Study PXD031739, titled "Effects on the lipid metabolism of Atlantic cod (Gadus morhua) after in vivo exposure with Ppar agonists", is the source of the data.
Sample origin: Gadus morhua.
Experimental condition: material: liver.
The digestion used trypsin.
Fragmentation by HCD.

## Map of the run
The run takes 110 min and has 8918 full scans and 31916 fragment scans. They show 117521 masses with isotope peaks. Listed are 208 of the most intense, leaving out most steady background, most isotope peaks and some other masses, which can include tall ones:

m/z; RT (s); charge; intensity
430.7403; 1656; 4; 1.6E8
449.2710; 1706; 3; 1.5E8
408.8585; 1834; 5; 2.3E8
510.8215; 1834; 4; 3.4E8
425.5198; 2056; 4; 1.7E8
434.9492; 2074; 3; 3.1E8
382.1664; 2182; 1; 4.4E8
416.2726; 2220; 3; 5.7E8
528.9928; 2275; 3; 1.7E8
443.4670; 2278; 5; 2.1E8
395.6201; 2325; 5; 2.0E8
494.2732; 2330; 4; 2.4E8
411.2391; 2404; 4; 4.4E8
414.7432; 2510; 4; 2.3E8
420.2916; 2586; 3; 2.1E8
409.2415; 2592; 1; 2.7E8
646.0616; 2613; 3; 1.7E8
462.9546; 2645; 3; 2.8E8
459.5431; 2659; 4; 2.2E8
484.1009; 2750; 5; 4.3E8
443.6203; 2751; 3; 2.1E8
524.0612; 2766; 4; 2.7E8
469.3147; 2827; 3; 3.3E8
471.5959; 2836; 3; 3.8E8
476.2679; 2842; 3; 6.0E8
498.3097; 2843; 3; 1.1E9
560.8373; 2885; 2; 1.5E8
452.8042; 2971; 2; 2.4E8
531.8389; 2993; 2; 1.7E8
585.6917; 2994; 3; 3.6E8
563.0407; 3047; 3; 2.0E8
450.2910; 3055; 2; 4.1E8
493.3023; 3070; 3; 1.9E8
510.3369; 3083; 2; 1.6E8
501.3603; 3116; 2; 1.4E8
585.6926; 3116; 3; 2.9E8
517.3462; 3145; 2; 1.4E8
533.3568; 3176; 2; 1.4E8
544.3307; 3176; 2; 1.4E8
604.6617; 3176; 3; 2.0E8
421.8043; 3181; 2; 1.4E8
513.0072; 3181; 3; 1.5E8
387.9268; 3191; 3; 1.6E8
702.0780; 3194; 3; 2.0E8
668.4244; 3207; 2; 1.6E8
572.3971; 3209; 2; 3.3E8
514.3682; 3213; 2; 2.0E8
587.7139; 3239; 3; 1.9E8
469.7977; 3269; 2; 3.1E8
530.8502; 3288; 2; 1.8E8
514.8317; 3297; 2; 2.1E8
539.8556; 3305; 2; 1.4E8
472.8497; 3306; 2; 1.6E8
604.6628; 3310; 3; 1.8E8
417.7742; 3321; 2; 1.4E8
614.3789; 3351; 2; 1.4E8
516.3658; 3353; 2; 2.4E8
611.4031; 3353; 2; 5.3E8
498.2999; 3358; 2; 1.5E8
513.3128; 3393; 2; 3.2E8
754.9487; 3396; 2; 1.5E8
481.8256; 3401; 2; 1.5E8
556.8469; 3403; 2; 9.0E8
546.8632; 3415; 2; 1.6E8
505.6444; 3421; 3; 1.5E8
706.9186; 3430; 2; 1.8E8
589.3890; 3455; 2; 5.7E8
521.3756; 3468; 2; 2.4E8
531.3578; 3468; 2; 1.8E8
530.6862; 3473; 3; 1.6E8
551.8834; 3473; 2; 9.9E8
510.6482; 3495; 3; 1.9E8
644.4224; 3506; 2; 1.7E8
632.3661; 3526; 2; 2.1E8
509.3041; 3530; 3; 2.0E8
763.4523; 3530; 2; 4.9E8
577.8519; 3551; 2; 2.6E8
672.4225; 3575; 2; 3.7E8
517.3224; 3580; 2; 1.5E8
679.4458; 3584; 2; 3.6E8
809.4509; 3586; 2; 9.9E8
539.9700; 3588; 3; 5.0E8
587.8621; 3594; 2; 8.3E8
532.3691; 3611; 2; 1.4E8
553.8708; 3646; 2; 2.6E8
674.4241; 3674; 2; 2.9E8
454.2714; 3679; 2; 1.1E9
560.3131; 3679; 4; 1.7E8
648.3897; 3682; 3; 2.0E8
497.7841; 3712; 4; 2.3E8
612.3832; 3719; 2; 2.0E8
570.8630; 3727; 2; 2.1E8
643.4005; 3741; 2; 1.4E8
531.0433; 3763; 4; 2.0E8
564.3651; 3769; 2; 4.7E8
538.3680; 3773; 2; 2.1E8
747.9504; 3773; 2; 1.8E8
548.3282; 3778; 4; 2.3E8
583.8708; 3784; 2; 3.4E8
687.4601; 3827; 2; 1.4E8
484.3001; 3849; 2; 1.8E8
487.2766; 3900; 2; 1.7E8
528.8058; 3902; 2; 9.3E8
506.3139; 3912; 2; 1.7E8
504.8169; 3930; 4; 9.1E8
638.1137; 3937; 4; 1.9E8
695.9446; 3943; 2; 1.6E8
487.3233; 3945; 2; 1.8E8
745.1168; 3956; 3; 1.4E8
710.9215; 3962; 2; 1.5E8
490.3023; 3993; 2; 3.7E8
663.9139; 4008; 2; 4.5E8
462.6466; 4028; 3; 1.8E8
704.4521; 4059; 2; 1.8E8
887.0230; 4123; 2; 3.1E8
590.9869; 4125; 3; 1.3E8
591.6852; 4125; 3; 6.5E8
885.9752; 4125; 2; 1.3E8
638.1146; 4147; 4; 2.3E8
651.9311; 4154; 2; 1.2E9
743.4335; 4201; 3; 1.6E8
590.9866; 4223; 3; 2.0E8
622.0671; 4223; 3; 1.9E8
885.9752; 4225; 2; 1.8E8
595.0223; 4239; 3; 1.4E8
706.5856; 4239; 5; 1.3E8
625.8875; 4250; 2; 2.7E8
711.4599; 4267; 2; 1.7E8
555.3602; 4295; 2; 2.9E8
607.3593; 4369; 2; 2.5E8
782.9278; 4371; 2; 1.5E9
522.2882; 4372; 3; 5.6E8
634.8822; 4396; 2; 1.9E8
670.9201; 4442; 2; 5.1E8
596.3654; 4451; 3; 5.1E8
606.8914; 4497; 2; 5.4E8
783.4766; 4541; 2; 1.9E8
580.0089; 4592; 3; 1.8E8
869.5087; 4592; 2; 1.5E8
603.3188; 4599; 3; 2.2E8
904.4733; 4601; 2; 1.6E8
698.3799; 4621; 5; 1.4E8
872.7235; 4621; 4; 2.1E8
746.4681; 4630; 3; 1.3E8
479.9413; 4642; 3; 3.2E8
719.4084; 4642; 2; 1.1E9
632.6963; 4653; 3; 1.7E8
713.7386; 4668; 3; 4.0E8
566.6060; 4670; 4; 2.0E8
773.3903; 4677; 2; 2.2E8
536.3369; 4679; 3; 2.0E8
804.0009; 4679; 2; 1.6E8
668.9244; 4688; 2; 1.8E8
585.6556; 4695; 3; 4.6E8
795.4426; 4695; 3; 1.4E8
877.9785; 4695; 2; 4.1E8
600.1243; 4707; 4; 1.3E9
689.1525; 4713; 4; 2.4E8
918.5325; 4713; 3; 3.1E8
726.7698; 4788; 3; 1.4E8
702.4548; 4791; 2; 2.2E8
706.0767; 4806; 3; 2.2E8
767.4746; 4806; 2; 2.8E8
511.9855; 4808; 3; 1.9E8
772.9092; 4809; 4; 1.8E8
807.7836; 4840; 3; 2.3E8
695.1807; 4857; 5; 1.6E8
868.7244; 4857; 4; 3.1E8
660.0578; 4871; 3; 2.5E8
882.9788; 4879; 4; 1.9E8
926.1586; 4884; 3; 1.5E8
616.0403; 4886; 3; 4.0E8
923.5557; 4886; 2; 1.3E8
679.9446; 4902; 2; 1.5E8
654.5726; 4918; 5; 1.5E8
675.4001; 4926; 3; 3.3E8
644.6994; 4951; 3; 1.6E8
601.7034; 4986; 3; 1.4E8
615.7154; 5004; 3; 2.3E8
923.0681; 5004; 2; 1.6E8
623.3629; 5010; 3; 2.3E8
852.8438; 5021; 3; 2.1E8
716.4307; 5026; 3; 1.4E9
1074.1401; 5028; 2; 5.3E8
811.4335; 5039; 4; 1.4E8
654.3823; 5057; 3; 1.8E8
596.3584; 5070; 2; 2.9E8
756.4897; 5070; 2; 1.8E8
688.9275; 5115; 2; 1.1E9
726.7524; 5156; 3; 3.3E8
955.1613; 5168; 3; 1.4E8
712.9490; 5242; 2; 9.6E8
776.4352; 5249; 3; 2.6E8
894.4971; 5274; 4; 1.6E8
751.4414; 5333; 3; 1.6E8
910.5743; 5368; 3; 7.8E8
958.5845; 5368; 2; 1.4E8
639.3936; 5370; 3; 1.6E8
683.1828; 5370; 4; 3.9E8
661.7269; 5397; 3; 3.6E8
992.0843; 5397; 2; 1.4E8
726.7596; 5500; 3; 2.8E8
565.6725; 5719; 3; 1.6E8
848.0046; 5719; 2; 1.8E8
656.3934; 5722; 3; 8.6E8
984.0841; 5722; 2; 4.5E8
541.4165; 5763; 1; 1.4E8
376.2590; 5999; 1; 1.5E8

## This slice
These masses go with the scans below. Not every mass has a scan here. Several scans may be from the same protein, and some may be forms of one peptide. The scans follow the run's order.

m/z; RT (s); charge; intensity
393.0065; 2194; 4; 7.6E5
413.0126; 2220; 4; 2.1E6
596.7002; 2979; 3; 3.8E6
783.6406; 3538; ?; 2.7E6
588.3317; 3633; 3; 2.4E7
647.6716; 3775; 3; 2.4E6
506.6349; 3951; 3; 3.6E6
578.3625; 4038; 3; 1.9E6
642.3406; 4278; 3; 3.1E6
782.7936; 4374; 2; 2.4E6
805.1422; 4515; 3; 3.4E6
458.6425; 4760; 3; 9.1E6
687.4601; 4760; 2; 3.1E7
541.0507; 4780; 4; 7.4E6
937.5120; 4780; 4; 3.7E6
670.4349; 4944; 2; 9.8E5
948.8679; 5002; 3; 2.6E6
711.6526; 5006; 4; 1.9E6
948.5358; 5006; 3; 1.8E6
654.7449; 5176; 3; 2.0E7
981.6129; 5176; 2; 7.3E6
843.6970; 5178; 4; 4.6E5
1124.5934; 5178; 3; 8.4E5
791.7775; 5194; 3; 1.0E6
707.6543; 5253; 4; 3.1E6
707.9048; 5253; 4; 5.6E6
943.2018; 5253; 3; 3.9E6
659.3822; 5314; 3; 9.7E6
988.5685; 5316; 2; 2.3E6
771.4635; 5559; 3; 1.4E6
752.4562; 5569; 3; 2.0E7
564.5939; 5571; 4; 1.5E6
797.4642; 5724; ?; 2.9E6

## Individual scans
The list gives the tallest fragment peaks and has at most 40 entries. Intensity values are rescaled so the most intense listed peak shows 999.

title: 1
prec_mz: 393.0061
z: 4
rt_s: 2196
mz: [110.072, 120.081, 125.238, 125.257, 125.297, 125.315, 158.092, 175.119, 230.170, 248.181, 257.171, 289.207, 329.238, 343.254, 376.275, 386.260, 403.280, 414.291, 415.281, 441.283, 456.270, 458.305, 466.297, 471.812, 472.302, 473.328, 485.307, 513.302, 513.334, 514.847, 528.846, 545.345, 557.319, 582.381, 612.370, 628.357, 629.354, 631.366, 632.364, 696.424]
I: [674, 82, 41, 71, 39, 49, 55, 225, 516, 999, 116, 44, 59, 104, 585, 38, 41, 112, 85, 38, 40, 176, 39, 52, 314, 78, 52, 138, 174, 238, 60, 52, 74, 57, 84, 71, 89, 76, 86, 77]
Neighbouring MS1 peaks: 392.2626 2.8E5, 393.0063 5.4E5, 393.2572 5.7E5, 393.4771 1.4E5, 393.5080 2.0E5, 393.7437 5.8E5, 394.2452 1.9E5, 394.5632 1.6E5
Peaks accounted for: 376.275 = y1, 513.334 = y2, 257.171 = y2^2, 343.254 = b1, 415.281 = b3^2, 528.846 = b5^2, 110.072 = imm(H), 230.170 = tag ion
Best match: [TMT6plex]-LEK[TMT6plex]NLHK[TMT6plex] (confidence 0.75); alternatively other (confidence 0.25)
Protein: histone acetyltransferase (KAT6B, A0A8C5ABK2), if the peptide is right

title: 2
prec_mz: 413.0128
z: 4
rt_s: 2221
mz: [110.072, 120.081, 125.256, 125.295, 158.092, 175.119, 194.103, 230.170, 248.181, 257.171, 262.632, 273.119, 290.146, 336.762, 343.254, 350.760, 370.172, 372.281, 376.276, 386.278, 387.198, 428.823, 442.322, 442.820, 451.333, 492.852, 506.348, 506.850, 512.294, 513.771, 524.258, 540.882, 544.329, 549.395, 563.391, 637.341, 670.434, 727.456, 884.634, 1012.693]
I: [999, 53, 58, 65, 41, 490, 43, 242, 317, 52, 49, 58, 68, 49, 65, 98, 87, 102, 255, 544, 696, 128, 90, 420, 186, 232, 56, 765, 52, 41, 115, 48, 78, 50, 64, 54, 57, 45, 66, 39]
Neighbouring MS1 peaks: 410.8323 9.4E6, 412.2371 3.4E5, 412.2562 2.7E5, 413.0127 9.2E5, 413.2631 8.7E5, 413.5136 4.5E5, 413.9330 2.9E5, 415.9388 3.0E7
Peaks accounted for: 175.119 = y1, 290.146 = y2, 387.198 = y3, 194.103 = y3^2, 524.258 = y4, 262.632 = y4^2, 637.341 = y5, 350.760 = b2^2, 386.278 = b3^2, 884.634 = b4, 442.820 = b4^2, 1012.693 = b5, 506.850 = b5^2, 563.391 = b6^2, 158.092 = y1-17, 273.119 = y2-17, 370.172 = y3-17, 110.072 = imm(H), 230.170 = tag ion
Best match: [TMT6plex]-K[TMT6plex]LALQLHPDR (confidence 0.99)
Protein: DnaJ homolog subfamily B member 11 (DNAJB11, A0A8C4Z4T3)

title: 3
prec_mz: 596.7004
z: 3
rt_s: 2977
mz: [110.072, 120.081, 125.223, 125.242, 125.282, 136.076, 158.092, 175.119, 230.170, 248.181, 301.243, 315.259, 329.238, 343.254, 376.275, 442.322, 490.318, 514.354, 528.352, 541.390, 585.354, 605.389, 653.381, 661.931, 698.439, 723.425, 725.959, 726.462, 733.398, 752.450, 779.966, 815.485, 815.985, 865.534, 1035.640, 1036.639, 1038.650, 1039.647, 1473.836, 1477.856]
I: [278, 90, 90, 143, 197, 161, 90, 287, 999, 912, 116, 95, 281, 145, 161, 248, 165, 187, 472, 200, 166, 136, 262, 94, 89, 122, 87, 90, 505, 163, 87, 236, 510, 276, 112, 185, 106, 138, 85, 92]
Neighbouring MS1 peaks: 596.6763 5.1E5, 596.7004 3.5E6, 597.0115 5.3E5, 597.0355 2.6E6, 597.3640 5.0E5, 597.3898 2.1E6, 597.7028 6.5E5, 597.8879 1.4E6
Peaks accounted for: 175.119 = y1, 733.398 = y6, 723.425 = y10^2, 343.254 = b1, 585.354 = b3, 698.439 = b4, 528.352 = b5^2, 605.389 = b7^2, 661.931 = b8^2, 725.959 = b9^2, 158.092 = y1-17, 315.259 = a1, 136.076 = imm(Y), 230.170 = tag ion, 726.462 = b9^2 iso1
Best match: [TMT6plex]-LNQLK[TMT6plex]PGLQYR (confidence 0.99)
Protein: Interleukin enhancer binding factor 3b (ilf3b, A0A8C5ACF8)
Apparently also in the isolation window: [TMT6plex]-VLVYGGK[TMT6plex] (2+, m/z 597.38): 376.275 = y1, 442.322 = b2, 490.318 = y3, 541.390 = b3, 653.381 = y4, 752.450 = y5, 865.534 = y6

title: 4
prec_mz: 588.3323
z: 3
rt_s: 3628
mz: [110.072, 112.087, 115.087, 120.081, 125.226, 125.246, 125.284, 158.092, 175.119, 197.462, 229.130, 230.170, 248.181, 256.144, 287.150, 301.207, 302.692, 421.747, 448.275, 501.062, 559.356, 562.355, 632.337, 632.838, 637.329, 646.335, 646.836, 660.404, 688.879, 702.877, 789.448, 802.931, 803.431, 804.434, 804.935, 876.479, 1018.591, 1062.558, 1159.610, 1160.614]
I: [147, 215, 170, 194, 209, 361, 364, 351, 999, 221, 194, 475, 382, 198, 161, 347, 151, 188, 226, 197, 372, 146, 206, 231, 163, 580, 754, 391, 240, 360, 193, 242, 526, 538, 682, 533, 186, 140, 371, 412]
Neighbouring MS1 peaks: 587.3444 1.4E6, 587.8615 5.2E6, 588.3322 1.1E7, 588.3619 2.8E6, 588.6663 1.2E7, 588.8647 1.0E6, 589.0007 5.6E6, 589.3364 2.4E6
Peaks accounted for: 175.119 = y1, 559.356 = y5, 660.404 = y6, 789.448 = y7, 876.479 = y8, 1062.558 = y9, 1159.610 = y10, 301.207 = b1, 448.275 = b2, 302.692 = b3^2, 646.335 = b9^2, 702.877 = b10^2, 158.092 = y1-17, 229.130 = y2-17, 637.329 = b9-18^2, 112.087 = imm(R-17), 120.081 = imm(F), 230.170 = tag ion, 646.836 = b9^2 iso1, 1160.614 = y10 iso1
Best match: [TMT6plex]-AFRPWSETSILAR (confidence 0.99)
Protein: methylmalonate-semialdehyde dehydrogenase (CoA acylating) (ALDH6A1, A0A8C5AQ03)

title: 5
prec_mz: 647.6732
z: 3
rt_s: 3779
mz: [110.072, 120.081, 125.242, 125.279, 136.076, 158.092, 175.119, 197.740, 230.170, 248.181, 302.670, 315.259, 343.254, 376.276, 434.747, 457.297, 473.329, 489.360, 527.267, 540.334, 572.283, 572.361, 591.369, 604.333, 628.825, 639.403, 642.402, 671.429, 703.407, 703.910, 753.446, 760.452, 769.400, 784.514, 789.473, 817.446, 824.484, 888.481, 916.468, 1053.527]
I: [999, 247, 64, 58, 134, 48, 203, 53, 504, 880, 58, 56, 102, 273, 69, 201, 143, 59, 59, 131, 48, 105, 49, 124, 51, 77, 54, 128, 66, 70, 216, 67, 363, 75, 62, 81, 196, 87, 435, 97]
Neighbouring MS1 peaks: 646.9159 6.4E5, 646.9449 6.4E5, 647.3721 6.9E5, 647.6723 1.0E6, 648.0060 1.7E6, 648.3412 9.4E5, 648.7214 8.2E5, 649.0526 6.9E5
Peaks accounted for: 175.119 = y1, 769.400 = y6, 916.468 = y7, 1053.527 = y8, 527.267 = y8^2, 343.254 = b1, 457.297 = b2, 604.333 = b3, 703.407 = b4, 817.446 = b5, 888.481 = b6, 158.092 = y1-17, 540.334 = b3-64, 639.403 = b4-64, 753.446 = b5-64, 824.484 = b6-64, 315.259 = a1, 110.072 = imm(H), 120.081 = imm(F), 136.076 = imm(Y), 230.170 = tag ion
Best match: [TMT6plex]-INM[Oxidation]VNAHFGFNLYR (confidence 0.99)
Protein: Serpin peptidase inhibitor, clade D (heparin cofactor), member 1 (A0A8C4ZFE7)

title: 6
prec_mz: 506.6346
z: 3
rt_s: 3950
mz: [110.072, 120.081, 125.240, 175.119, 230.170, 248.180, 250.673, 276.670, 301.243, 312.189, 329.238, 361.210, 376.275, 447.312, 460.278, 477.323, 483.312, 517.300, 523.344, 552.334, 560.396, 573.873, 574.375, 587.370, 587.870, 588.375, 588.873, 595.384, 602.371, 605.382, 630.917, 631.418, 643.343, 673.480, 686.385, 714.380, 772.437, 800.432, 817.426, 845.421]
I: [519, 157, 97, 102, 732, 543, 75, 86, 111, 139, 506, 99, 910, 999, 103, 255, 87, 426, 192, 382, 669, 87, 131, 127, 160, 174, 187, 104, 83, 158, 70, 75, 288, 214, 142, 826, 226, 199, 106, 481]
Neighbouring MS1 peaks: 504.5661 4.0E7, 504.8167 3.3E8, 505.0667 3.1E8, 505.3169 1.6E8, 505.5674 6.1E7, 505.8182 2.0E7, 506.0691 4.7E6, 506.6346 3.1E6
Peaks accounted for: 376.275 = y1, 447.312 = y2, 560.396 = y3, 673.480 = y4, 329.238 = b1, 483.312 = b3, 643.343 = b4, 714.380 = b5, 845.421 = b6, 301.243 = a1, 686.385 = a5, 817.426 = a6, 230.170 = tag ion
Best match: [TMT6plex]-VPGC[Carbamidomethyl]AMLLAK[TMT6plex] (confidence 0.99)
Protein: methylmalonate-semialdehyde dehydrogenase (CoA acylating) (ALDH6A1, A0A8C5AQ03)

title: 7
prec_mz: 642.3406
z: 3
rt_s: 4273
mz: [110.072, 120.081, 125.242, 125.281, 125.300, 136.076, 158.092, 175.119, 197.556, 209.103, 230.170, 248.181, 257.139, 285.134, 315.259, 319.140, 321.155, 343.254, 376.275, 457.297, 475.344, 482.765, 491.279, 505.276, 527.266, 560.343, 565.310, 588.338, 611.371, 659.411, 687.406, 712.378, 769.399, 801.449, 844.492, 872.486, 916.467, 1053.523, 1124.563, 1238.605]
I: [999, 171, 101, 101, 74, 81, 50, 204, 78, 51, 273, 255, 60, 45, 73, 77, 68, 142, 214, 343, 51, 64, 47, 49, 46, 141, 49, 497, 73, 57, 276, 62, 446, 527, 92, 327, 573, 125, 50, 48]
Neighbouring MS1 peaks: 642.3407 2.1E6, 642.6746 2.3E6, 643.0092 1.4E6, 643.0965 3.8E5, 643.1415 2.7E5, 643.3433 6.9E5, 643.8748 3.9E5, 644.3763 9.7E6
Against scan 5, the neutral mass is about 16.00 Da lighter. Recurring here: scan 5's b1, b2, y1, y6, y7, y8 and y8^2. Moved by the same mass: scan 5's b3 to 588.338, b4 to 687.406, b5 to 801.449, b6 to 872.486.
Peaks accounted for: 175.119 = y1, 565.310 = y4, 712.378 = y5, 769.399 = y6, 916.467 = y7, 1053.523 = y8, 527.266 = y8^2, 1124.563 = y9, 1238.605 = y10, 343.254 = b1, 457.297 = b2, 588.338 = b3, 687.406 = b4, 801.449 = b5, 872.486 = b6, 505.276 = b7^2, 158.092 = y1-17, 321.155 = y2-17, 315.259 = a1, 560.343 = a3, 659.411 = a4, 844.492 = a6, 209.103 = internal AH, 257.139 = internal HF-28, 285.134 = internal HF, 319.140 = internal GFN, 110.072 = imm(H), 120.081 = imm(F), 136.076 = imm(Y), 230.170 = tag ion
Best match: [TMT6plex]-INMVNAHFGFNLYR (confidence 0.99)
Protein: Serpin peptidase inhibitor, clade D (heparin cofactor), member 1 (A0A8C4ZFE7)

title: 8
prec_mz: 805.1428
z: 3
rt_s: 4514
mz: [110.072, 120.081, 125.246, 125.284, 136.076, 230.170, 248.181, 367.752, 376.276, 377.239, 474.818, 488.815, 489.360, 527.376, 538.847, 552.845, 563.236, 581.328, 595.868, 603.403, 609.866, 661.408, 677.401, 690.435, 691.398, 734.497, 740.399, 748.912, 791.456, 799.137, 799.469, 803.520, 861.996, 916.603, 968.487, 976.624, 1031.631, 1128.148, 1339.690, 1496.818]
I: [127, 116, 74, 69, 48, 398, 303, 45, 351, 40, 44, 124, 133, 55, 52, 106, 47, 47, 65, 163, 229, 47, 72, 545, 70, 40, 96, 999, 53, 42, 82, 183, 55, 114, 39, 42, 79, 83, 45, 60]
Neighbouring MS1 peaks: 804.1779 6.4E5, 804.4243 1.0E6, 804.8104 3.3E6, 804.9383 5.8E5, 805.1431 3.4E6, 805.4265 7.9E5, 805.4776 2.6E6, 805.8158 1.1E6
Peaks accounted for: 376.276 = y1, 489.360 = y2, 603.403 = y3, 690.435 = y4, 803.520 = y5, 916.603 = y6, 1031.631 = y7, 377.239 = b1, 734.497 = b2, 367.752 = b2^2, 976.624 = b4, 488.815 = b4^2, 552.845 = b5^2, 609.866 = b6^2, 691.398 = b7^2, 1496.818 = b8, 748.912 = b8^2, 861.996 = b10^2, 740.399 = b8-17^2, 799.137 = precursor-17^3, 120.081 = imm(F), 136.076 = imm(Y), 230.170 = tag ion, 799.469 = precursor-17^3 iso1
Best match: [TMT6plex]-FK[TMT6plex]LEQNYDLISNLK[TMT6plex] isolated at M+1 (confidence 0.99)
Protein: Serpin peptidase inhibitor, clade D (heparin cofactor), member 1 (A0A8C4ZFE7)

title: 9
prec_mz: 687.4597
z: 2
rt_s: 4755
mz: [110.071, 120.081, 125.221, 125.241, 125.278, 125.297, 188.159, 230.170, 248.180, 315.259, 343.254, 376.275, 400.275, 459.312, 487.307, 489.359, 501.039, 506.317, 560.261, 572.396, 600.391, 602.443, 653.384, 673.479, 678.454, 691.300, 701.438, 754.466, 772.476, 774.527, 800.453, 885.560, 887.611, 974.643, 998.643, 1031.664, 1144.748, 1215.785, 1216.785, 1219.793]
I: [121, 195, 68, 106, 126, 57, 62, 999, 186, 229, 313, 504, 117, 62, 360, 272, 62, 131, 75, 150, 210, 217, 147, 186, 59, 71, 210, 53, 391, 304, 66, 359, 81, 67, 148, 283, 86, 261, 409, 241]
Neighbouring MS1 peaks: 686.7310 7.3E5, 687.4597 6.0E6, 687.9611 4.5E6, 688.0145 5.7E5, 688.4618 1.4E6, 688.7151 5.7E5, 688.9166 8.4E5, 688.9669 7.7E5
Peaks accounted for: 376.275 = y1, 489.359 = y2, 602.443 = y3, 673.479 = y4, 774.527 = y5, 887.611 = y6, 974.643 = y7, 1031.664 = y8, 343.254 = b1, 400.275 = b2, 487.307 = b3, 600.391 = b4, 701.438 = b5, 772.476 = b6, 885.560 = b7, 998.643 = b8, 754.466 = b6-18, 315.259 = a1, 459.312 = a3, 572.396 = a4, 678.454 = precursor-18^2, 230.170 = tag ion
Best match: [TMT6plex]-LGSITALLK[TMT6plex] (confidence 0.99)
Protein: Apolipoprotein Eb (apoeb, A0A8C4ZH36)

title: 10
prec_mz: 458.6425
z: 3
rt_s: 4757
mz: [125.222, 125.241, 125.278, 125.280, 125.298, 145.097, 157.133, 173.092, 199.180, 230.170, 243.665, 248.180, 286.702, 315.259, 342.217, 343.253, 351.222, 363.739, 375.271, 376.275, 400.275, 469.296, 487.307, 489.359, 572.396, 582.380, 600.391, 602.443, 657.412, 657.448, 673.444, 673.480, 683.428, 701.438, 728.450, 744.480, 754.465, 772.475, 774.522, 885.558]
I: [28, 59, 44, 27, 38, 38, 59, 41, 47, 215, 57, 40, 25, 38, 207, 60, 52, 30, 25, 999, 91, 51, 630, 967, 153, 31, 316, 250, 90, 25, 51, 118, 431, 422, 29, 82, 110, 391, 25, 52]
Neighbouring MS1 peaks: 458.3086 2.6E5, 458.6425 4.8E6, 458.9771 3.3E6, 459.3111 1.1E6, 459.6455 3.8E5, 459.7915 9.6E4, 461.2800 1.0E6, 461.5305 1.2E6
Same neutral mass as scan 9, at another charge and at about the same time. The peaks in common include scan 9's b5, b6, b7, y1, y2, y3, y4 and y5.
Peaks accounted for: 376.275 = y1, 489.359 = y2, 602.443 = y3, 673.480 = y4, 774.522 = y5, 343.253 = b1, 400.275 = b2, 487.307 = b3, 600.391 = b4, 701.438 = b5, 772.475 = b6, 885.558 = b7, 469.296 = b3-18, 582.380 = b4-18, 683.428 = b5-18, 754.465 = b6-18, 315.259 = a1, 572.396 = a4, 673.444 = a5, 744.480 = a6, 145.097 = internal TA-28, 173.092 = internal TA, 230.170 = tag ion
Best match: [TMT6plex]-LGSITALLK[TMT6plex] (confidence 0.99)
Protein: Apolipoprotein Eb (apoeb, A0A8C4ZH36)

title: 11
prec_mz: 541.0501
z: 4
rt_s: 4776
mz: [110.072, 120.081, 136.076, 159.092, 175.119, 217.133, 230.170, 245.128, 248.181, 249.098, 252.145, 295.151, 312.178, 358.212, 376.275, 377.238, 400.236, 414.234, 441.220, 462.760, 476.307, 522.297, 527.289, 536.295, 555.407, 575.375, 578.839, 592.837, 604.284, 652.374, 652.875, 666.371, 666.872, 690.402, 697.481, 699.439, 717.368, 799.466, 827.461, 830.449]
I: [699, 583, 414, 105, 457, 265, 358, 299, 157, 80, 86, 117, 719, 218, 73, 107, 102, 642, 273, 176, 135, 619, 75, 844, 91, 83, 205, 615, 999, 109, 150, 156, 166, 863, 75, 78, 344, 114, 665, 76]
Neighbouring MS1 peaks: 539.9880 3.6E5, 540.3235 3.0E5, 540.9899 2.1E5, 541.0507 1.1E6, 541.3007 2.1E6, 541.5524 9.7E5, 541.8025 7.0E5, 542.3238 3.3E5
Peaks accounted for: 175.119 = y1, 312.178 = y2, 441.220 = y3, 604.284 = y4, 717.368 = y5, 830.449 = y6, 377.238 = b1, 476.307 = b2, 575.375 = b3, 690.402 = b4, 827.461 = b5, 414.234 = b5^2, 462.760 = b6^2, 536.295 = b7^2, 592.837 = b8^2, 666.371 = b9^2, 295.151 = y2-17, 527.289 = b7-18^2, 799.466 = a5, 217.133 = internal PF-28, 245.128 = internal PF, 358.212 = internal PFL, 110.072 = imm(H), 120.081 = imm(F), 136.076 = imm(Y), 230.170 = tag ion, 666.872 = b9^2 iso1
Best match: [TMT6plex]-FVVDHPFLFLIYEHR (confidence 0.99)
Protein: Serpin peptidase inhibitor, clade D (heparin cofactor), member 1 (A0A8C4ZFE7)

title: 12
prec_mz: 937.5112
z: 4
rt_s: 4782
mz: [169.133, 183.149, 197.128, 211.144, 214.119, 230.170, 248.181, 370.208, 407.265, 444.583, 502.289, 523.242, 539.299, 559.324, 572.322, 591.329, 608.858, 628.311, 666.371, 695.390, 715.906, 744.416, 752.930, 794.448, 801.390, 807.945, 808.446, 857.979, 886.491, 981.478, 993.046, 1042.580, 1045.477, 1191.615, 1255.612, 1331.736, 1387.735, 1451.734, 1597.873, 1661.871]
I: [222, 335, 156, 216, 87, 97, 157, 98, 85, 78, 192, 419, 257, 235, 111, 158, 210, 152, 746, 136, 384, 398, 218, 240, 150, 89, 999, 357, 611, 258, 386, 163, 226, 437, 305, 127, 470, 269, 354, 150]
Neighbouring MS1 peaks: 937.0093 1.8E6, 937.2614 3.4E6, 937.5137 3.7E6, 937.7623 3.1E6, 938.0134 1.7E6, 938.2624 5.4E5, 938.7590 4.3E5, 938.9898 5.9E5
Peaks accounted for: 801.390 = y7, 1045.477 = y9, 523.242 = y9^2, 1255.612 = y11, 628.311 = y11^2, 1451.734 = y13, 1661.871 = y15, 559.324 = b5^2, 608.858 = b6^2, 1331.736 = b7, 666.371 = b7^2, 444.583 = b7^3, 715.906 = b8^2, 744.416 = b9^2, 808.446 = b10^2, 539.299 = b10^3, 857.979 = b11^2, 572.322 = b11^3, 886.491 = b12^2, 591.329 = b12^3, 993.046 = b14^2, 1042.580 = b15^2, 695.390 = b15^3, 981.478 = y9-64, 1191.615 = y11-64, 1387.735 = y13-64, 1597.873 = b10-18, 169.133 = internal VP-28, 183.149 = internal PI-28, 197.128 = internal VP, 211.144 = internal PI, 214.119 = internal VN, 370.208 = internal VGVN, 407.265 = internal VPIP, 230.170 = tag ion
Best match: [TMT6plex]-K[TMT6plex]YTHEVDVGQVGVNVPIPVPLPM[Oxidation]FSFTGSR isolated at M+2 (confidence 0.90)
Protein: methylmalonate-semialdehyde dehydrogenase (CoA acylating) (ALDH6A1, A0A8C5AQ03)

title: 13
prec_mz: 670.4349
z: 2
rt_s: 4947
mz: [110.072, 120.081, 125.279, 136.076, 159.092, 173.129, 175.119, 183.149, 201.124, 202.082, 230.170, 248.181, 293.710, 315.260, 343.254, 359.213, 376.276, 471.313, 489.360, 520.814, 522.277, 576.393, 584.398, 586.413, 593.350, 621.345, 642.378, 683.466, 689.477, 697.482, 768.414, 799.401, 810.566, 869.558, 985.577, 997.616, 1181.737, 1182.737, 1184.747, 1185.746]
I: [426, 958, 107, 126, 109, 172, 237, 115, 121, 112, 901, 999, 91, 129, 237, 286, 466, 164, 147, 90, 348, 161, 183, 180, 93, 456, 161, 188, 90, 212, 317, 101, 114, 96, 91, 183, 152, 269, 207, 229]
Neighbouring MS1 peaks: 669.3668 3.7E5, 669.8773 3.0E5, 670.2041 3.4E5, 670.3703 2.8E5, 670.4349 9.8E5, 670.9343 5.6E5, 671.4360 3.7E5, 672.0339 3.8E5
Peaks accounted for: 175.119 = y1, 869.558 = y8, 997.616 = y9, 343.254 = b1, 471.313 = b2, 584.398 = b3, 697.482 = b4, 810.566 = b5, 315.260 = a1, 230.170 = tag ion
Best match: [TMT6plex]-LQLLLQGLGR (confidence 0.90)
Protein: Spectrin repeat containing, nuclear envelope family member 3 (SYNE3, A0A8C5BLT2)

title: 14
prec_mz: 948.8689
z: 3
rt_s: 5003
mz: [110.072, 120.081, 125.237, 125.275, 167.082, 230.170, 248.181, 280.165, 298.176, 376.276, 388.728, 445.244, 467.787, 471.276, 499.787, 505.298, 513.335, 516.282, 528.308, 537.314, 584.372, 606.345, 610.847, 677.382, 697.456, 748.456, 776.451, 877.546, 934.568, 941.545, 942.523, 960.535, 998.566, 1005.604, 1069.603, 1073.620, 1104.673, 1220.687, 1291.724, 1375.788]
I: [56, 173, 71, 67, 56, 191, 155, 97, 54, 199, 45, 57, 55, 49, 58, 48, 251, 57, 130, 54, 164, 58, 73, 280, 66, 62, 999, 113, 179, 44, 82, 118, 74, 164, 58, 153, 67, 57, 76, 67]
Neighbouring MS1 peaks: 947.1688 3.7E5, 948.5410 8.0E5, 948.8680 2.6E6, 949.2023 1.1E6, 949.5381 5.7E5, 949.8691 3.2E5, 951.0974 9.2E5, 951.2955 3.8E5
Peaks accounted for: 376.276 = y1, 513.335 = y2, 584.372 = y3, 697.456 = y4, 941.545 = y6, 471.276 = y6^2, 998.566 = y7, 499.787 = y7^2, 1069.603 = y8, 505.298 = b2, 606.345 = b3, 677.382 = b4, 776.451 = b5, 960.535 = b7, 1073.620 = b8, 1220.687 = b9, 1291.724 = b10, 877.546 = y6-64, 934.568 = y7-64, 467.787 = y7-64^2, 1005.604 = y8-64, 1104.673 = y9-64, 1375.788 = y12-64, 748.456 = a5, 280.165 = internal PSI-18, 298.176 = internal PSI, 445.244 = internal PSIF, 516.282 = internal PSIFA, 110.072 = imm(H), 120.081 = imm(F), 230.170 = tag ion
Best match: [TMT6plex]-FQTAVPSIFAIGDVVAGPM[Oxidation]LAHK[TMT6plex] isolated at M+1 (confidence 0.95)
Protein: Dihydrolipoyl dehydrogenase (dldh, A0A8C4ZPE3)

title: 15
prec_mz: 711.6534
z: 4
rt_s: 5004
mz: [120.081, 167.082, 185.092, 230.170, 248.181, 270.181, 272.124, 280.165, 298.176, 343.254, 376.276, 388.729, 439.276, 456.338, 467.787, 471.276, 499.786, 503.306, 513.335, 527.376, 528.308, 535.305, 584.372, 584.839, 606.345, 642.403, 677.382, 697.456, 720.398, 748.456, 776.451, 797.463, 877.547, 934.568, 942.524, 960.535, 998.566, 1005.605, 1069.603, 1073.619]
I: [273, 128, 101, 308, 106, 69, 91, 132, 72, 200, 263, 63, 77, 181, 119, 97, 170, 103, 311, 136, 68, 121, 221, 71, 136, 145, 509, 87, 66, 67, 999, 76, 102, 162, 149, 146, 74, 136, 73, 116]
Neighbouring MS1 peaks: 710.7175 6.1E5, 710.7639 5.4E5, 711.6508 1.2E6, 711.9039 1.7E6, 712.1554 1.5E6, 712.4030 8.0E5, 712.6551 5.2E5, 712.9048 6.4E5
Peaks accounted for: 376.276 = y1, 513.335 = y2, 584.372 = y3, 697.456 = y4, 471.276 = y6^2, 998.566 = y7, 499.786 = y7^2, 1069.603 = y8, 535.305 = y8^2, 584.839 = y9^2, 720.398 = y12^2, 606.345 = b3, 677.382 = b4, 776.451 = b5, 960.535 = b7, 1073.619 = b8, 877.547 = y6-64, 439.276 = y6-64^2, 934.568 = y7-64, 467.787 = y7-64^2, 1005.605 = y8-64, 503.306 = y8-64^2, 748.456 = a5, 167.082 = internal PS-18, 185.092 = internal PS, 270.181 = internal VVA, 272.124 = internal GDV, 280.165 = internal PSI-18, 298.176 = internal PSI, 120.081 = imm(F), 230.170 = tag ion
Best match: [TMT6plex]-FQTAVPSIFAIGDVVAGPM[Oxidation]LAHK[TMT6plex] (confidence 0.99)
Protein: Dihydrolipoyl dehydrogenase (dldh, A0A8C4ZPE3)

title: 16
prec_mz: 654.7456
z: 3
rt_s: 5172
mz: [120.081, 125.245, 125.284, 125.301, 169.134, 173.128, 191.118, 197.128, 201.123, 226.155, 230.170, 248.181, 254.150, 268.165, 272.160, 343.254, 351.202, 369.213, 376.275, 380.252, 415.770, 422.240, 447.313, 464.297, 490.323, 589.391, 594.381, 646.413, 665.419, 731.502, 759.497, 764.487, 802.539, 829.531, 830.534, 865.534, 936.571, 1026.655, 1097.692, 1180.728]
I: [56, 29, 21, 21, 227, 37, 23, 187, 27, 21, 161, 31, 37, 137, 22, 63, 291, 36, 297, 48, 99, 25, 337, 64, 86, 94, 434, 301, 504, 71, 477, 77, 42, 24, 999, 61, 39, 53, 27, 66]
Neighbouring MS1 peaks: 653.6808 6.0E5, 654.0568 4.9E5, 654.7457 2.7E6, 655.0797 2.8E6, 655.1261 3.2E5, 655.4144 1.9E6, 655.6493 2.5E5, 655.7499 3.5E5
Peaks accounted for: 376.275 = y1, 447.313 = y2, 594.381 = y3, 665.419 = y4, 764.487 = y5, 865.534 = y6, 936.571 = y7, 343.254 = b1, 490.323 = b2, 589.391 = b3, 646.413 = b4, 759.497 = b5, 830.534 = b6, 1026.655 = b8, 1097.692 = b9, 1180.728 = b10-18, 731.502 = a5, 802.539 = a6, 169.134 = internal PV-28, 173.128 = internal TV-28, 197.128 = internal PV, 201.123 = internal TV, 254.150 = internal VAT-18, 268.165 = internal APV, 272.160 = internal VAT, 369.213 = internal PVAT, 120.081 = imm(F), 230.170 = tag ion
Best match: [TMT6plex]-LFVGLAPVATVAFAK[TMT6plex] (confidence 0.99)
Protein: Lipase (lipf, A0A8C5AET0)

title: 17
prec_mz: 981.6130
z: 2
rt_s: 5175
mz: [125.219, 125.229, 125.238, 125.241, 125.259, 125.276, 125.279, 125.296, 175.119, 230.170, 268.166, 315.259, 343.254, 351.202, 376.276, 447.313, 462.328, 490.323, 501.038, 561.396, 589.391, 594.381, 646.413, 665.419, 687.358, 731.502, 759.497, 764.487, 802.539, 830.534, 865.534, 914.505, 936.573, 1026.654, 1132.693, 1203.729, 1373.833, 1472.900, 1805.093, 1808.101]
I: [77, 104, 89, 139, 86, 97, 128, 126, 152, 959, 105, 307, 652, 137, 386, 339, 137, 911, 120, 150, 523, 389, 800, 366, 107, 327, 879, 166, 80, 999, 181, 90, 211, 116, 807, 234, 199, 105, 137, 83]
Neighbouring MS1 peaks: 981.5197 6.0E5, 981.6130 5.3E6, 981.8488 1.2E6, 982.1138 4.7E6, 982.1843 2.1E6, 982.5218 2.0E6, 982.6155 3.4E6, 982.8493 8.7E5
Same neutral mass as scan 16, at another charge and at about the same time. The peaks in common include that scan's b8, y1, y2, y3, y4, y5, y6 and y7.
Peaks accounted for: 376.276 = y1, 447.313 = y2, 594.381 = y3, 665.419 = y4, 764.487 = y5, 865.534 = y6, 936.573 = y7, 1132.693 = y9, 1203.729 = y10, 1373.833 = y12, 1472.900 = y13, 343.254 = b1, 490.323 = b2, 589.391 = b3, 646.413 = b4, 759.497 = b5, 830.534 = b6, 1026.654 = b8, 315.259 = a1, 462.328 = a2, 561.396 = a3, 731.502 = a5, 802.539 = a6, 268.166 = internal APV, 230.170 = tag ion
Best match: [TMT6plex]-LFVGLAPVATVAFAK[TMT6plex] (confidence 0.99)
Protein: Lipase (lipf, A0A8C5AET0)

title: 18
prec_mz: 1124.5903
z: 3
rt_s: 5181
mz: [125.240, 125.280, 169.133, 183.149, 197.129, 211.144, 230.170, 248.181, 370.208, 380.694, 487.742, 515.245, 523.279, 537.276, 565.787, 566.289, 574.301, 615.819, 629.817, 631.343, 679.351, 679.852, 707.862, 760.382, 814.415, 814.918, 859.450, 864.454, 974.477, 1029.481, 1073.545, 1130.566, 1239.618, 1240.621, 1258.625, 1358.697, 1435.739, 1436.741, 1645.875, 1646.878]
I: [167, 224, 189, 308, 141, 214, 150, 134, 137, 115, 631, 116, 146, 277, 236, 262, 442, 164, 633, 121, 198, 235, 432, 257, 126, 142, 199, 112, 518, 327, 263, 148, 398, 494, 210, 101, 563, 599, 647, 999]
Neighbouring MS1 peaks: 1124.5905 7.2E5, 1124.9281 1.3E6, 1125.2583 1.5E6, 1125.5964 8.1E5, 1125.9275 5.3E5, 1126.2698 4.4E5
Peaks accounted for: 1029.481 = y9, 515.245 = y9^2, 1239.618 = y11, 1435.739 = y13, 1645.875 = y15, 631.343 = b3, 760.382 = b4, 380.694 = b4^2, 859.450 = b5, 974.477 = b6, 487.742 = b6^2, 1073.545 = b7, 537.276 = b7^2, 1130.566 = b8, 565.787 = b8^2, 1258.625 = b9, 629.817 = b9^2, 679.351 = b10^2, 707.862 = b11^2, 814.415 = b13^2, 864.454 = y16-17^2, 1240.621 = b9-18, 169.133 = internal VP-28, 183.149 = internal PI-28, 197.129 = internal VP, 211.144 = internal PI, 370.208 = internal VGVN, 230.170 = tag ion, 566.289 = b8^2 iso1, 679.852 = b10^2 iso1, 814.918 = b13^2 iso1, 1436.741 = y13 iso1, 1646.878 = y15 iso1
Best match: [TMT6plex]-YTHEVDVGQVGVNVPIPVPLPMFSFTGSR (confidence 0.99)
Protein: methylmalonate-semialdehyde dehydrogenase (CoA acylating) (ALDH6A1, A0A8C5AQ03)

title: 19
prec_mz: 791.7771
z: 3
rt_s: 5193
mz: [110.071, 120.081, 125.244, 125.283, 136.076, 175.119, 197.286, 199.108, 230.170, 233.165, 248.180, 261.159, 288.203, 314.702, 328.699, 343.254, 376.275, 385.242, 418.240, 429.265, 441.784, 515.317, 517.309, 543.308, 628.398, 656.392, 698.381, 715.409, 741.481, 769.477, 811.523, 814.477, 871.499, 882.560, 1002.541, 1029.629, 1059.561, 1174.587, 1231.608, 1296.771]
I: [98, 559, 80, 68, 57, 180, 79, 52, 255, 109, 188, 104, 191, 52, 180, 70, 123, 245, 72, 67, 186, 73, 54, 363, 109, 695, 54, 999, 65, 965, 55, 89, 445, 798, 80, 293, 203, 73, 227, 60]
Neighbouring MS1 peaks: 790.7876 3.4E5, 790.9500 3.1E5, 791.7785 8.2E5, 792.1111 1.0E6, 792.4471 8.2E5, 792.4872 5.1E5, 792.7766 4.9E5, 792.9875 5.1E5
Peaks accounted for: 175.119 = y1, 418.240 = y4, 517.309 = y5, 715.409 = y7, 814.477 = y8, 871.499 = y9, 1002.541 = y10, 1059.561 = y11, 1174.587 = y12, 1231.608 = y13, 429.265 = b2, 543.308 = b3, 656.392 = b4, 769.477 = b5, 882.560 = b6, 1029.629 = b7, 698.381 = y7-17, 515.317 = a3, 628.398 = a4, 741.481 = a5, 199.108 = internal PT, 233.165 = internal LF-28, 261.159 = internal LF, 120.081 = imm(F), 230.170 = tag ion
Best match: [TMT6plex]-AQNLILFLGDGMGVPTVTAAR (confidence 0.99)
Protein: Alkaline phosphatase (P83456)

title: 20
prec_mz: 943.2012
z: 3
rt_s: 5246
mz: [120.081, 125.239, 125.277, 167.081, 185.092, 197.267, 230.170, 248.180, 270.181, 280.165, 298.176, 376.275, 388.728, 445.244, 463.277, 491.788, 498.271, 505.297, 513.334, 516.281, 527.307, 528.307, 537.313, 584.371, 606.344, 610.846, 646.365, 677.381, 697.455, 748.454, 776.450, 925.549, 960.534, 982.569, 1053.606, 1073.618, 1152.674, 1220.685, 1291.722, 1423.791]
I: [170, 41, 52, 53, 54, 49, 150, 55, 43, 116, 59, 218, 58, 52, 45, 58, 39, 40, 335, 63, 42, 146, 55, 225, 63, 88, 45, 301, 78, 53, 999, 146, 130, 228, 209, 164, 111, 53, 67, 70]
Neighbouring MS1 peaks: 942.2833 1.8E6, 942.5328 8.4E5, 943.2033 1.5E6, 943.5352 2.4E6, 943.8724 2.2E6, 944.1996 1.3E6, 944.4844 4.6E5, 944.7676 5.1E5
Relative to scan 15, the neutral mass is about 16.00 Da lighter. The peaks in common include that scan's b4, b5, b7, b8, y1, y2, y3 and y4. Shifted by that mass, divided by the ion's charge: that scan's y6^2 to 463.277, y7 to 982.569, y7^2 to 491.788, y8 to 1053.606, y8^2 to 527.307.
Peaks accounted for: 376.275 = y1, 513.334 = y2, 584.371 = y3, 697.455 = y4, 925.549 = y6, 463.277 = y6^2, 982.569 = y7, 491.788 = y7^2, 1053.606 = y8, 527.307 = y8^2, 1152.674 = y9, 1423.791 = y12, 505.297 = b2, 606.344 = b3, 677.381 = b4, 776.450 = b5, 960.534 = b7, 1073.618 = b8, 1220.685 = b9, 1291.722 = b10, 748.454 = a5, 167.081 = internal PS-18, 185.092 = internal PS, 270.181 = internal VVA, 280.165 = internal PSI-18, 298.176 = internal PSI, 445.244 = internal PSIF, 516.281 = internal PSIFA, 120.081 = imm(F), 230.170 = tag ion
Best match: [TMT6plex]-FQTAVPSIFAIGDVVAGPMLAHK[TMT6plex] (confidence 0.99)
Protein: Dihydrolipoyl dehydrogenase (dldh, A0A8C4ZPE3)

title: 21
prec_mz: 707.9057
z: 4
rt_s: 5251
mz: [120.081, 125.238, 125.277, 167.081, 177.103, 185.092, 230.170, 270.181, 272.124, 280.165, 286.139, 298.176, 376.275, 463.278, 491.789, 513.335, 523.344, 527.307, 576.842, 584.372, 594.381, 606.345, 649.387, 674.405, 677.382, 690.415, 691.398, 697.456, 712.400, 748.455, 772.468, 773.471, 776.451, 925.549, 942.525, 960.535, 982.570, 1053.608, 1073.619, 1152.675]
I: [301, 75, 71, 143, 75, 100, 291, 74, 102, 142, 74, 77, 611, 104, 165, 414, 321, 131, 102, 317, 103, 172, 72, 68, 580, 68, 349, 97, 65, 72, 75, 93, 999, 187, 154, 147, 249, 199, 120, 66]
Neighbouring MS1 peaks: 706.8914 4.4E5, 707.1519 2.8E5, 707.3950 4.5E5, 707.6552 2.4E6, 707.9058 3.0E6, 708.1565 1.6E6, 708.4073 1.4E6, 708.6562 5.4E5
Peaks accounted for: 376.275 = y1, 513.335 = y2, 584.372 = y3, 697.456 = y4, 925.549 = y6, 463.278 = y6^2, 982.570 = y7, 491.789 = y7^2, 1053.608 = y8, 527.307 = y8^2, 1152.675 = y9, 576.842 = y9^2, 712.400 = y12^2, 606.345 = b3, 677.382 = b4, 776.451 = b5, 960.535 = b7, 1073.619 = b8, 942.525 = b7-18, 649.387 = a4, 748.455 = a5, 167.081 = internal PS-18, 185.092 = internal PS, 270.181 = internal VVA, 272.124 = internal GDV, 280.165 = internal PSI-18, 286.139 = internal IGD, 298.176 = internal PSI, 120.081 = imm(F), 230.170 = tag ion
Best match: [TMT6plex]-FQTAVPSIFAIGDVVAGPMLAHK[TMT6plex] isolated at M+1 (confidence 0.99)
Protein: Dihydrolipoyl dehydrogenase (dldh, A0A8C4ZPE3)

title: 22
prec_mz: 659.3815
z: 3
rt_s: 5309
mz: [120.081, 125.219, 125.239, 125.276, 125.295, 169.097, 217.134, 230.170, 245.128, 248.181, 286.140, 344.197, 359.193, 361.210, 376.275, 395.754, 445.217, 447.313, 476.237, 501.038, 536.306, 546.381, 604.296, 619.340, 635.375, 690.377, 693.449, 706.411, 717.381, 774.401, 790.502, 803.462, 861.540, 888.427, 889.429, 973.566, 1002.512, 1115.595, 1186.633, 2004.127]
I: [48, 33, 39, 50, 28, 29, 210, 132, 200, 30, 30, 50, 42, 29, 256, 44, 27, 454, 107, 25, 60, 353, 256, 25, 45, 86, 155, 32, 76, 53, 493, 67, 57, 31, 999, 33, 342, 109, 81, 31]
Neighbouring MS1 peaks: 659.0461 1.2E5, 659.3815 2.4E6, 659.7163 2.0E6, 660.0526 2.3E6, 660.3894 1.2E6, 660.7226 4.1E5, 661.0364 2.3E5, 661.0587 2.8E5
Peaks accounted for: 376.275 = y1, 447.313 = y2, 546.381 = y3, 693.449 = y4, 790.502 = y5, 395.754 = y5^2, 861.540 = y6, 361.210 = b1, 476.237 = b2, 604.296 = b3, 717.381 = b4, 774.401 = b5, 889.429 = b6, 1002.512 = b7, 1115.595 = b8, 1186.633 = b9, 169.097 = internal AP, 217.134 = internal PF-28, 245.128 = internal PF, 286.140 = internal LGD, 344.197 = internal PFV, 120.081 = imm(F), 230.170 = tag ion
Best match: [TMT6plex]-MDQLGDILAPFVAK[TMT6plex] (confidence 0.99)
Protein: Apolipoprotein Eb (apoeb, A0A8C4ZH36)
Apparently also in the isolation window: [TMT6plex]-FGANAILGVSLAVC[Carbamidomethyl]K[TMT6plex] (3+, m/z 660.06): 536.306 = y2, 619.340 = b4, 635.375 = y3, 690.377 = b5, 706.411 = y4, 803.462 = b6, 973.566 = b8

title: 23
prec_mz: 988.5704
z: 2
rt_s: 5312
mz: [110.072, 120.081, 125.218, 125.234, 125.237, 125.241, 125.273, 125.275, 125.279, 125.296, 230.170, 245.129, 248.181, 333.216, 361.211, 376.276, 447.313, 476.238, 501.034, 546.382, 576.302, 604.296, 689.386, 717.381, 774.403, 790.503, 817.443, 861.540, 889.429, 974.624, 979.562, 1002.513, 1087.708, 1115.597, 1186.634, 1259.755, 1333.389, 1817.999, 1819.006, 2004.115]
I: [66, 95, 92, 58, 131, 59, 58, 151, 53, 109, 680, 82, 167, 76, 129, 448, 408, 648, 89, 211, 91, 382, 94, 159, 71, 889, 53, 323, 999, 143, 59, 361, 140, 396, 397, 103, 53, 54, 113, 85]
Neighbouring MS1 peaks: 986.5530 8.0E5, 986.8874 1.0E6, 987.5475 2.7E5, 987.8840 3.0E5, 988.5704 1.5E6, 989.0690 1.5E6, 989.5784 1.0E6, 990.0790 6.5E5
The same neutral mass as scan 22, in a different charge state and at about the same time. The peaks in common include that scan's b7, b8, b9, y1, y2, y3, y5 and y6.
Peaks accounted for: 376.276 = y1, 447.313 = y2, 546.382 = y3, 790.503 = y5, 861.540 = y6, 974.624 = y7, 1087.708 = y8, 1259.755 = y10, 361.211 = b1, 476.238 = b2, 604.296 = b3, 717.381 = b4, 774.403 = b5, 889.429 = b6, 1002.513 = b7, 1115.597 = b8, 1186.634 = b9, 333.216 = a1, 576.302 = a3, 689.386 = a4, 979.562 = precursor-18^2, 245.129 = internal PF, 120.081 = imm(F), 230.170 = tag ion
Best match: [TMT6plex]-MDQLGDILAPFVAK[TMT6plex] (confidence 0.99)
Protein: Apolipoprotein Eb (apoeb, A0A8C4ZH36)

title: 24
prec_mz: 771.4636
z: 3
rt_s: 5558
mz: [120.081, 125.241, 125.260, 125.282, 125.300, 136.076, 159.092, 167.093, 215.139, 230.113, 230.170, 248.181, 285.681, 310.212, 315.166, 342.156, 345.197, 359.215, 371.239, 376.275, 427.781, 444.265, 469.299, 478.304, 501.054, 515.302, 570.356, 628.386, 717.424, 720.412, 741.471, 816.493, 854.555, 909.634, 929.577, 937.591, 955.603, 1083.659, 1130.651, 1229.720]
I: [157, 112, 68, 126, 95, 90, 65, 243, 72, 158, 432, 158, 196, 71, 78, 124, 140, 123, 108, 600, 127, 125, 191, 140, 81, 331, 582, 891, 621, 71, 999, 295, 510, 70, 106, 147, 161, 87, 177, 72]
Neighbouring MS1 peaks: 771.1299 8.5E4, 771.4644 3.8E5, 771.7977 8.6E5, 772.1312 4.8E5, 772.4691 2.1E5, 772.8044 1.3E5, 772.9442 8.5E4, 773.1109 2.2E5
Peaks accounted for: 376.275 = y1, 570.356 = y2, 285.681 = y2^2, 717.424 = y3, 359.215 = y3^2, 816.493 = y4, 929.577 = y5, 1130.651 = y7, 1229.720 = y8, 345.197 = b1, 444.265 = b2, 515.302 = b3, 628.386 = b4, 741.471 = b5, 854.555 = b6, 955.603 = b7, 1083.659 = b8, 937.591 = b7-18, 215.139 = internal LT, 230.113 = internal TQ, 315.166 = internal QVS, 342.156 = internal FH[Carbamidomethyl], 120.081 = imm(F), 230.170 = tag ion
Best match: [TMT6plex]-DVALLLTQVSNLVFH[Carbamidomethyl]K[TMT6plex] (confidence 0.90)
Protein: Lipase (lipf, A0A8C5AET0)

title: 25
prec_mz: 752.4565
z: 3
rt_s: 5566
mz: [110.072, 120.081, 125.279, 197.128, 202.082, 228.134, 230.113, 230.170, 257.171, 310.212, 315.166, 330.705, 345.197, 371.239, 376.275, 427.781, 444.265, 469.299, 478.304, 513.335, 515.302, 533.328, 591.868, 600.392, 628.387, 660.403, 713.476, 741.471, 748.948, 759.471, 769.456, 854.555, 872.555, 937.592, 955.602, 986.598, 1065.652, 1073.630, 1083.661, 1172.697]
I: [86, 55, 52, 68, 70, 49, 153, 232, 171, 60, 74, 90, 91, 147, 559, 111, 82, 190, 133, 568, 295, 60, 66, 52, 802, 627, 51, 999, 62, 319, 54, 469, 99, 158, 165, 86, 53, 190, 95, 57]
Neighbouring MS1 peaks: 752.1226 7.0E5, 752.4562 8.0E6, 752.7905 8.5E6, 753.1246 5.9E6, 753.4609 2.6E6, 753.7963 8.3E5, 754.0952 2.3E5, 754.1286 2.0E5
Relative to scan 24, the neutral mass is about 57.02 Da lighter. The peaks in common include scan 24's b2, b3, b4, b5, b6, b7, b8 and y1. Moved by the same mass, divided by the ion's charge: that scan's y2 to 513.335, y2^2 to 257.171, y3 to 660.403, y3^2 to 330.705, y4 to 759.471.
Peaks accounted for: 376.275 = y1, 513.335 = y2, 257.171 = y2^2, 660.403 = y3, 330.705 = y3^2, 759.471 = y4, 872.555 = y5, 986.598 = y6, 1073.630 = y7, 1172.697 = y8, 345.197 = b1, 444.265 = b2, 515.302 = b3, 628.387 = b4, 741.471 = b5, 854.555 = b6, 955.602 = b7, 1083.661 = b8, 748.948 = y11-18^2, 937.592 = b7-18, 1065.652 = b8-18, 600.392 = a4, 713.476 = a5, 202.082 = internal SN, 228.134 = internal QV, 230.113 = internal TQ, 315.166 = internal QVS, 110.072 = imm(H), 120.081 = imm(F), 230.170 = tag ion
Best match: [TMT6plex]-DVALLLTQVSNLVFHK[TMT6plex] (confidence 0.99)
Protein: Lipase (lipf, A0A8C5AET0)

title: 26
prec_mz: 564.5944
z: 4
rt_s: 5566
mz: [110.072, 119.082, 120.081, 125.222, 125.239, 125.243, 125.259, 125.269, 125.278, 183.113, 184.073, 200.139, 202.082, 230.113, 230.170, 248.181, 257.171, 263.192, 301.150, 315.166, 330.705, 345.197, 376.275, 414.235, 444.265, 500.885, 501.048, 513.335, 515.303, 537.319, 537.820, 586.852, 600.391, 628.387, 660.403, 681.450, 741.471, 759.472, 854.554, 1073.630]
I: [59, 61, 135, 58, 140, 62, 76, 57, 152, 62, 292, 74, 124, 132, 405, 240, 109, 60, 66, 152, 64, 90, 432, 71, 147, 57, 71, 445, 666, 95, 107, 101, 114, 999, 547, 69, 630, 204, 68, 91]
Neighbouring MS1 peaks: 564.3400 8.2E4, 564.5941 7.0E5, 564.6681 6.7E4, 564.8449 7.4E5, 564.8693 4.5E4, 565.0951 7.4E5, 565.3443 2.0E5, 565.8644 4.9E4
The same neutral mass as scan 25, in a different charge state and at about the same time. Shared peaks include that scan's b6, y1, y2, y2^2, y3, y3^2, y4 and y7.
Peaks accounted for: 376.275 = y1, 513.335 = y2, 257.171 = y2^2, 660.403 = y3, 330.705 = y3^2, 759.472 = y4, 1073.630 = y7, 537.319 = y7^2, 586.852 = y8^2, 345.197 = b1, 444.265 = b2, 515.303 = b3, 628.387 = b4, 741.471 = b5, 854.554 = b6, 600.391 = a4, 184.073 = internal SN-18, 202.082 = internal SN, 230.113 = internal TQ, 301.150 = internal VSN, 315.166 = internal QVS, 414.235 = internal VSNL, 110.072 = imm(H), 120.081 = imm(F), 230.170 = tag ion, 537.820 = y7^2 iso1
Best match: [TMT6plex]-DVALLLTQVSNLVFHK[TMT6plex] (confidence 0.99)
Protein: Lipase (lipf, A0A8C5AET0)

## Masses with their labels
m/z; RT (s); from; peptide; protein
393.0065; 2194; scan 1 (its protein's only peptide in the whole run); [TMT6plex]-LEK[TMT6plex]NLHK[TMT6plex] (uncertain); KAT6B, if the peptide is right (rests on one peptide)
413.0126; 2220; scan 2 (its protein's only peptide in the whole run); [TMT6plex]-K[TMT6plex]LALQLHPDR; DNAJB11 (rests on one peptide)
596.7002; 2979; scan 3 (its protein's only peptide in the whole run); [TMT6plex]-LNQLK[TMT6plex]PGLQYR; ilf3b (rests on one peptide)
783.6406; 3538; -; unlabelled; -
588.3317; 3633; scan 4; [TMT6plex]-AFRPWSETSILAR; ALDH6A1
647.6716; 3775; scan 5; [TMT6plex]-INM[Oxidation]VNAHFGFNLYR; Serpin peptidase inhibitor, clade D (heparin cofactor), member 1 (A0A8C4ZFE7)
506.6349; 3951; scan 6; [TMT6plex]-VPGC[Carbamidomethyl]AMLLAK[TMT6plex]; ALDH6A1
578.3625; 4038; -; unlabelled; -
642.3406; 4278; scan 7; [TMT6plex]-INMVNAHFGFNLYR; Serpin peptidase inhibitor, clade D (heparin cofactor), member 1 (A0A8C4ZFE7)
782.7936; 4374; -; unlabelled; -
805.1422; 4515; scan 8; [TMT6plex]-FK[TMT6plex]LEQNYDLISNLK[TMT6plex] isolated at M+1; Serpin peptidase inhibitor, clade D (heparin cofactor), member 1 (A0A8C4ZFE7)
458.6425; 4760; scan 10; [TMT6plex]-LGSITALLK[TMT6plex]; apoeb
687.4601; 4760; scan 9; [TMT6plex]-LGSITALLK[TMT6plex]; apoeb
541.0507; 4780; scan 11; [TMT6plex]-FVVDHPFLFLIYEHR; Serpin peptidase inhibitor, clade D (heparin cofactor), member 1 (A0A8C4ZFE7)
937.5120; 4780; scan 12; [TMT6plex]-K[TMT6plex]YTHEVDVGQVGVNVPIPVPLPM[Oxidation]FSFTGSR isolated at M+2; ALDH6A1
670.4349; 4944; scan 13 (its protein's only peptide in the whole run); [TMT6plex]-LQLLLQGLGR; SYNE3 (rests on one peptide)
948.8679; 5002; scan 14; [TMT6plex]-FQTAVPSIFAIGDVVAGPM[Oxidation]LAHK[TMT6plex] isolated at M+1; dldh
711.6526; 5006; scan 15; [TMT6plex]-FQTAVPSIFAIGDVVAGPM[Oxidation]LAHK[TMT6plex]; dldh
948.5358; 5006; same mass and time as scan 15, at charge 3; [TMT6plex]-FQTAVPSIFAIGDVVAGPM[Oxidation]LAHK[TMT6plex]; dldh
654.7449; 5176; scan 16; [TMT6plex]-LFVGLAPVATVAFAK[TMT6plex]; lipf
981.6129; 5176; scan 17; [TMT6plex]-LFVGLAPVATVAFAK[TMT6plex]; lipf
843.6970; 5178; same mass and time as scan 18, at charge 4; [TMT6plex]-YTHEVDVGQVGVNVPIPVPLPMFSFTGSR; ALDH6A1
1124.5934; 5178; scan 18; [TMT6plex]-YTHEVDVGQVGVNVPIPVPLPMFSFTGSR; ALDH6A1
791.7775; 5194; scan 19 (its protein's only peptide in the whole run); [TMT6plex]-AQNLILFLGDGMGVPTVTAAR; Alkaline phosphatase (P83456) (rests on one peptide)
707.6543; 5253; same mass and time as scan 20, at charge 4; [TMT6plex]-FQTAVPSIFAIGDVVAGPMLAHK[TMT6plex]; dldh
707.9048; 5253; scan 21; [TMT6plex]-FQTAVPSIFAIGDVVAGPMLAHK[TMT6plex] isolated at M+1; dldh
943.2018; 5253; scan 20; [TMT6plex]-FQTAVPSIFAIGDVVAGPMLAHK[TMT6plex]; dldh
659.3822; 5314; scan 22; [TMT6plex]-MDQLGDILAPFVAK[TMT6plex]; apoeb
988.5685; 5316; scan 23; [TMT6plex]-MDQLGDILAPFVAK[TMT6plex]; apoeb
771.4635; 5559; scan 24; [TMT6plex]-DVALLLTQVSNLVFH[Carbamidomethyl]K[TMT6plex]; lipf
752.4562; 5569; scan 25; [TMT6plex]-DVALLLTQVSNLVFHK[TMT6plex]; lipf
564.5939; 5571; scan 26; [TMT6plex]-DVALLLTQVSNLVFHK[TMT6plex]; lipf
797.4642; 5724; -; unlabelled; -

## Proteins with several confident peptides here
- Scans 4, 6, 12 and 18: 4 peptides of methylmalonate-semialdehyde dehydrogenase (CoA acylating) (ALDH6A1, A0A8C5AQ03). These scans cover residues 116-128, 241-250 and 486-515 of its 562 residues.
- Scans 5, 7, 8 and 11: 3 peptides of Serpin peptidase inhibitor, clade D (heparin cofactor), member 1 (A0A8C4ZFE7). These scans cover residues 134-147, 405-418 and 477-491 of its 507 residues.
- Scans 9, 10, 22 and 23: 2 peptides of Apolipoprotein Eb (apoeb, A0A8C4ZH36). These scans cover residues 200-208 and 244-257 of its 275 residues.
- Scans 16, 17, 24, 25 and 26: 2 peptides of Lipase (lipf, A0A8C5AET0). These scans cover residues 218-232 and 373-388 of its 420 residues.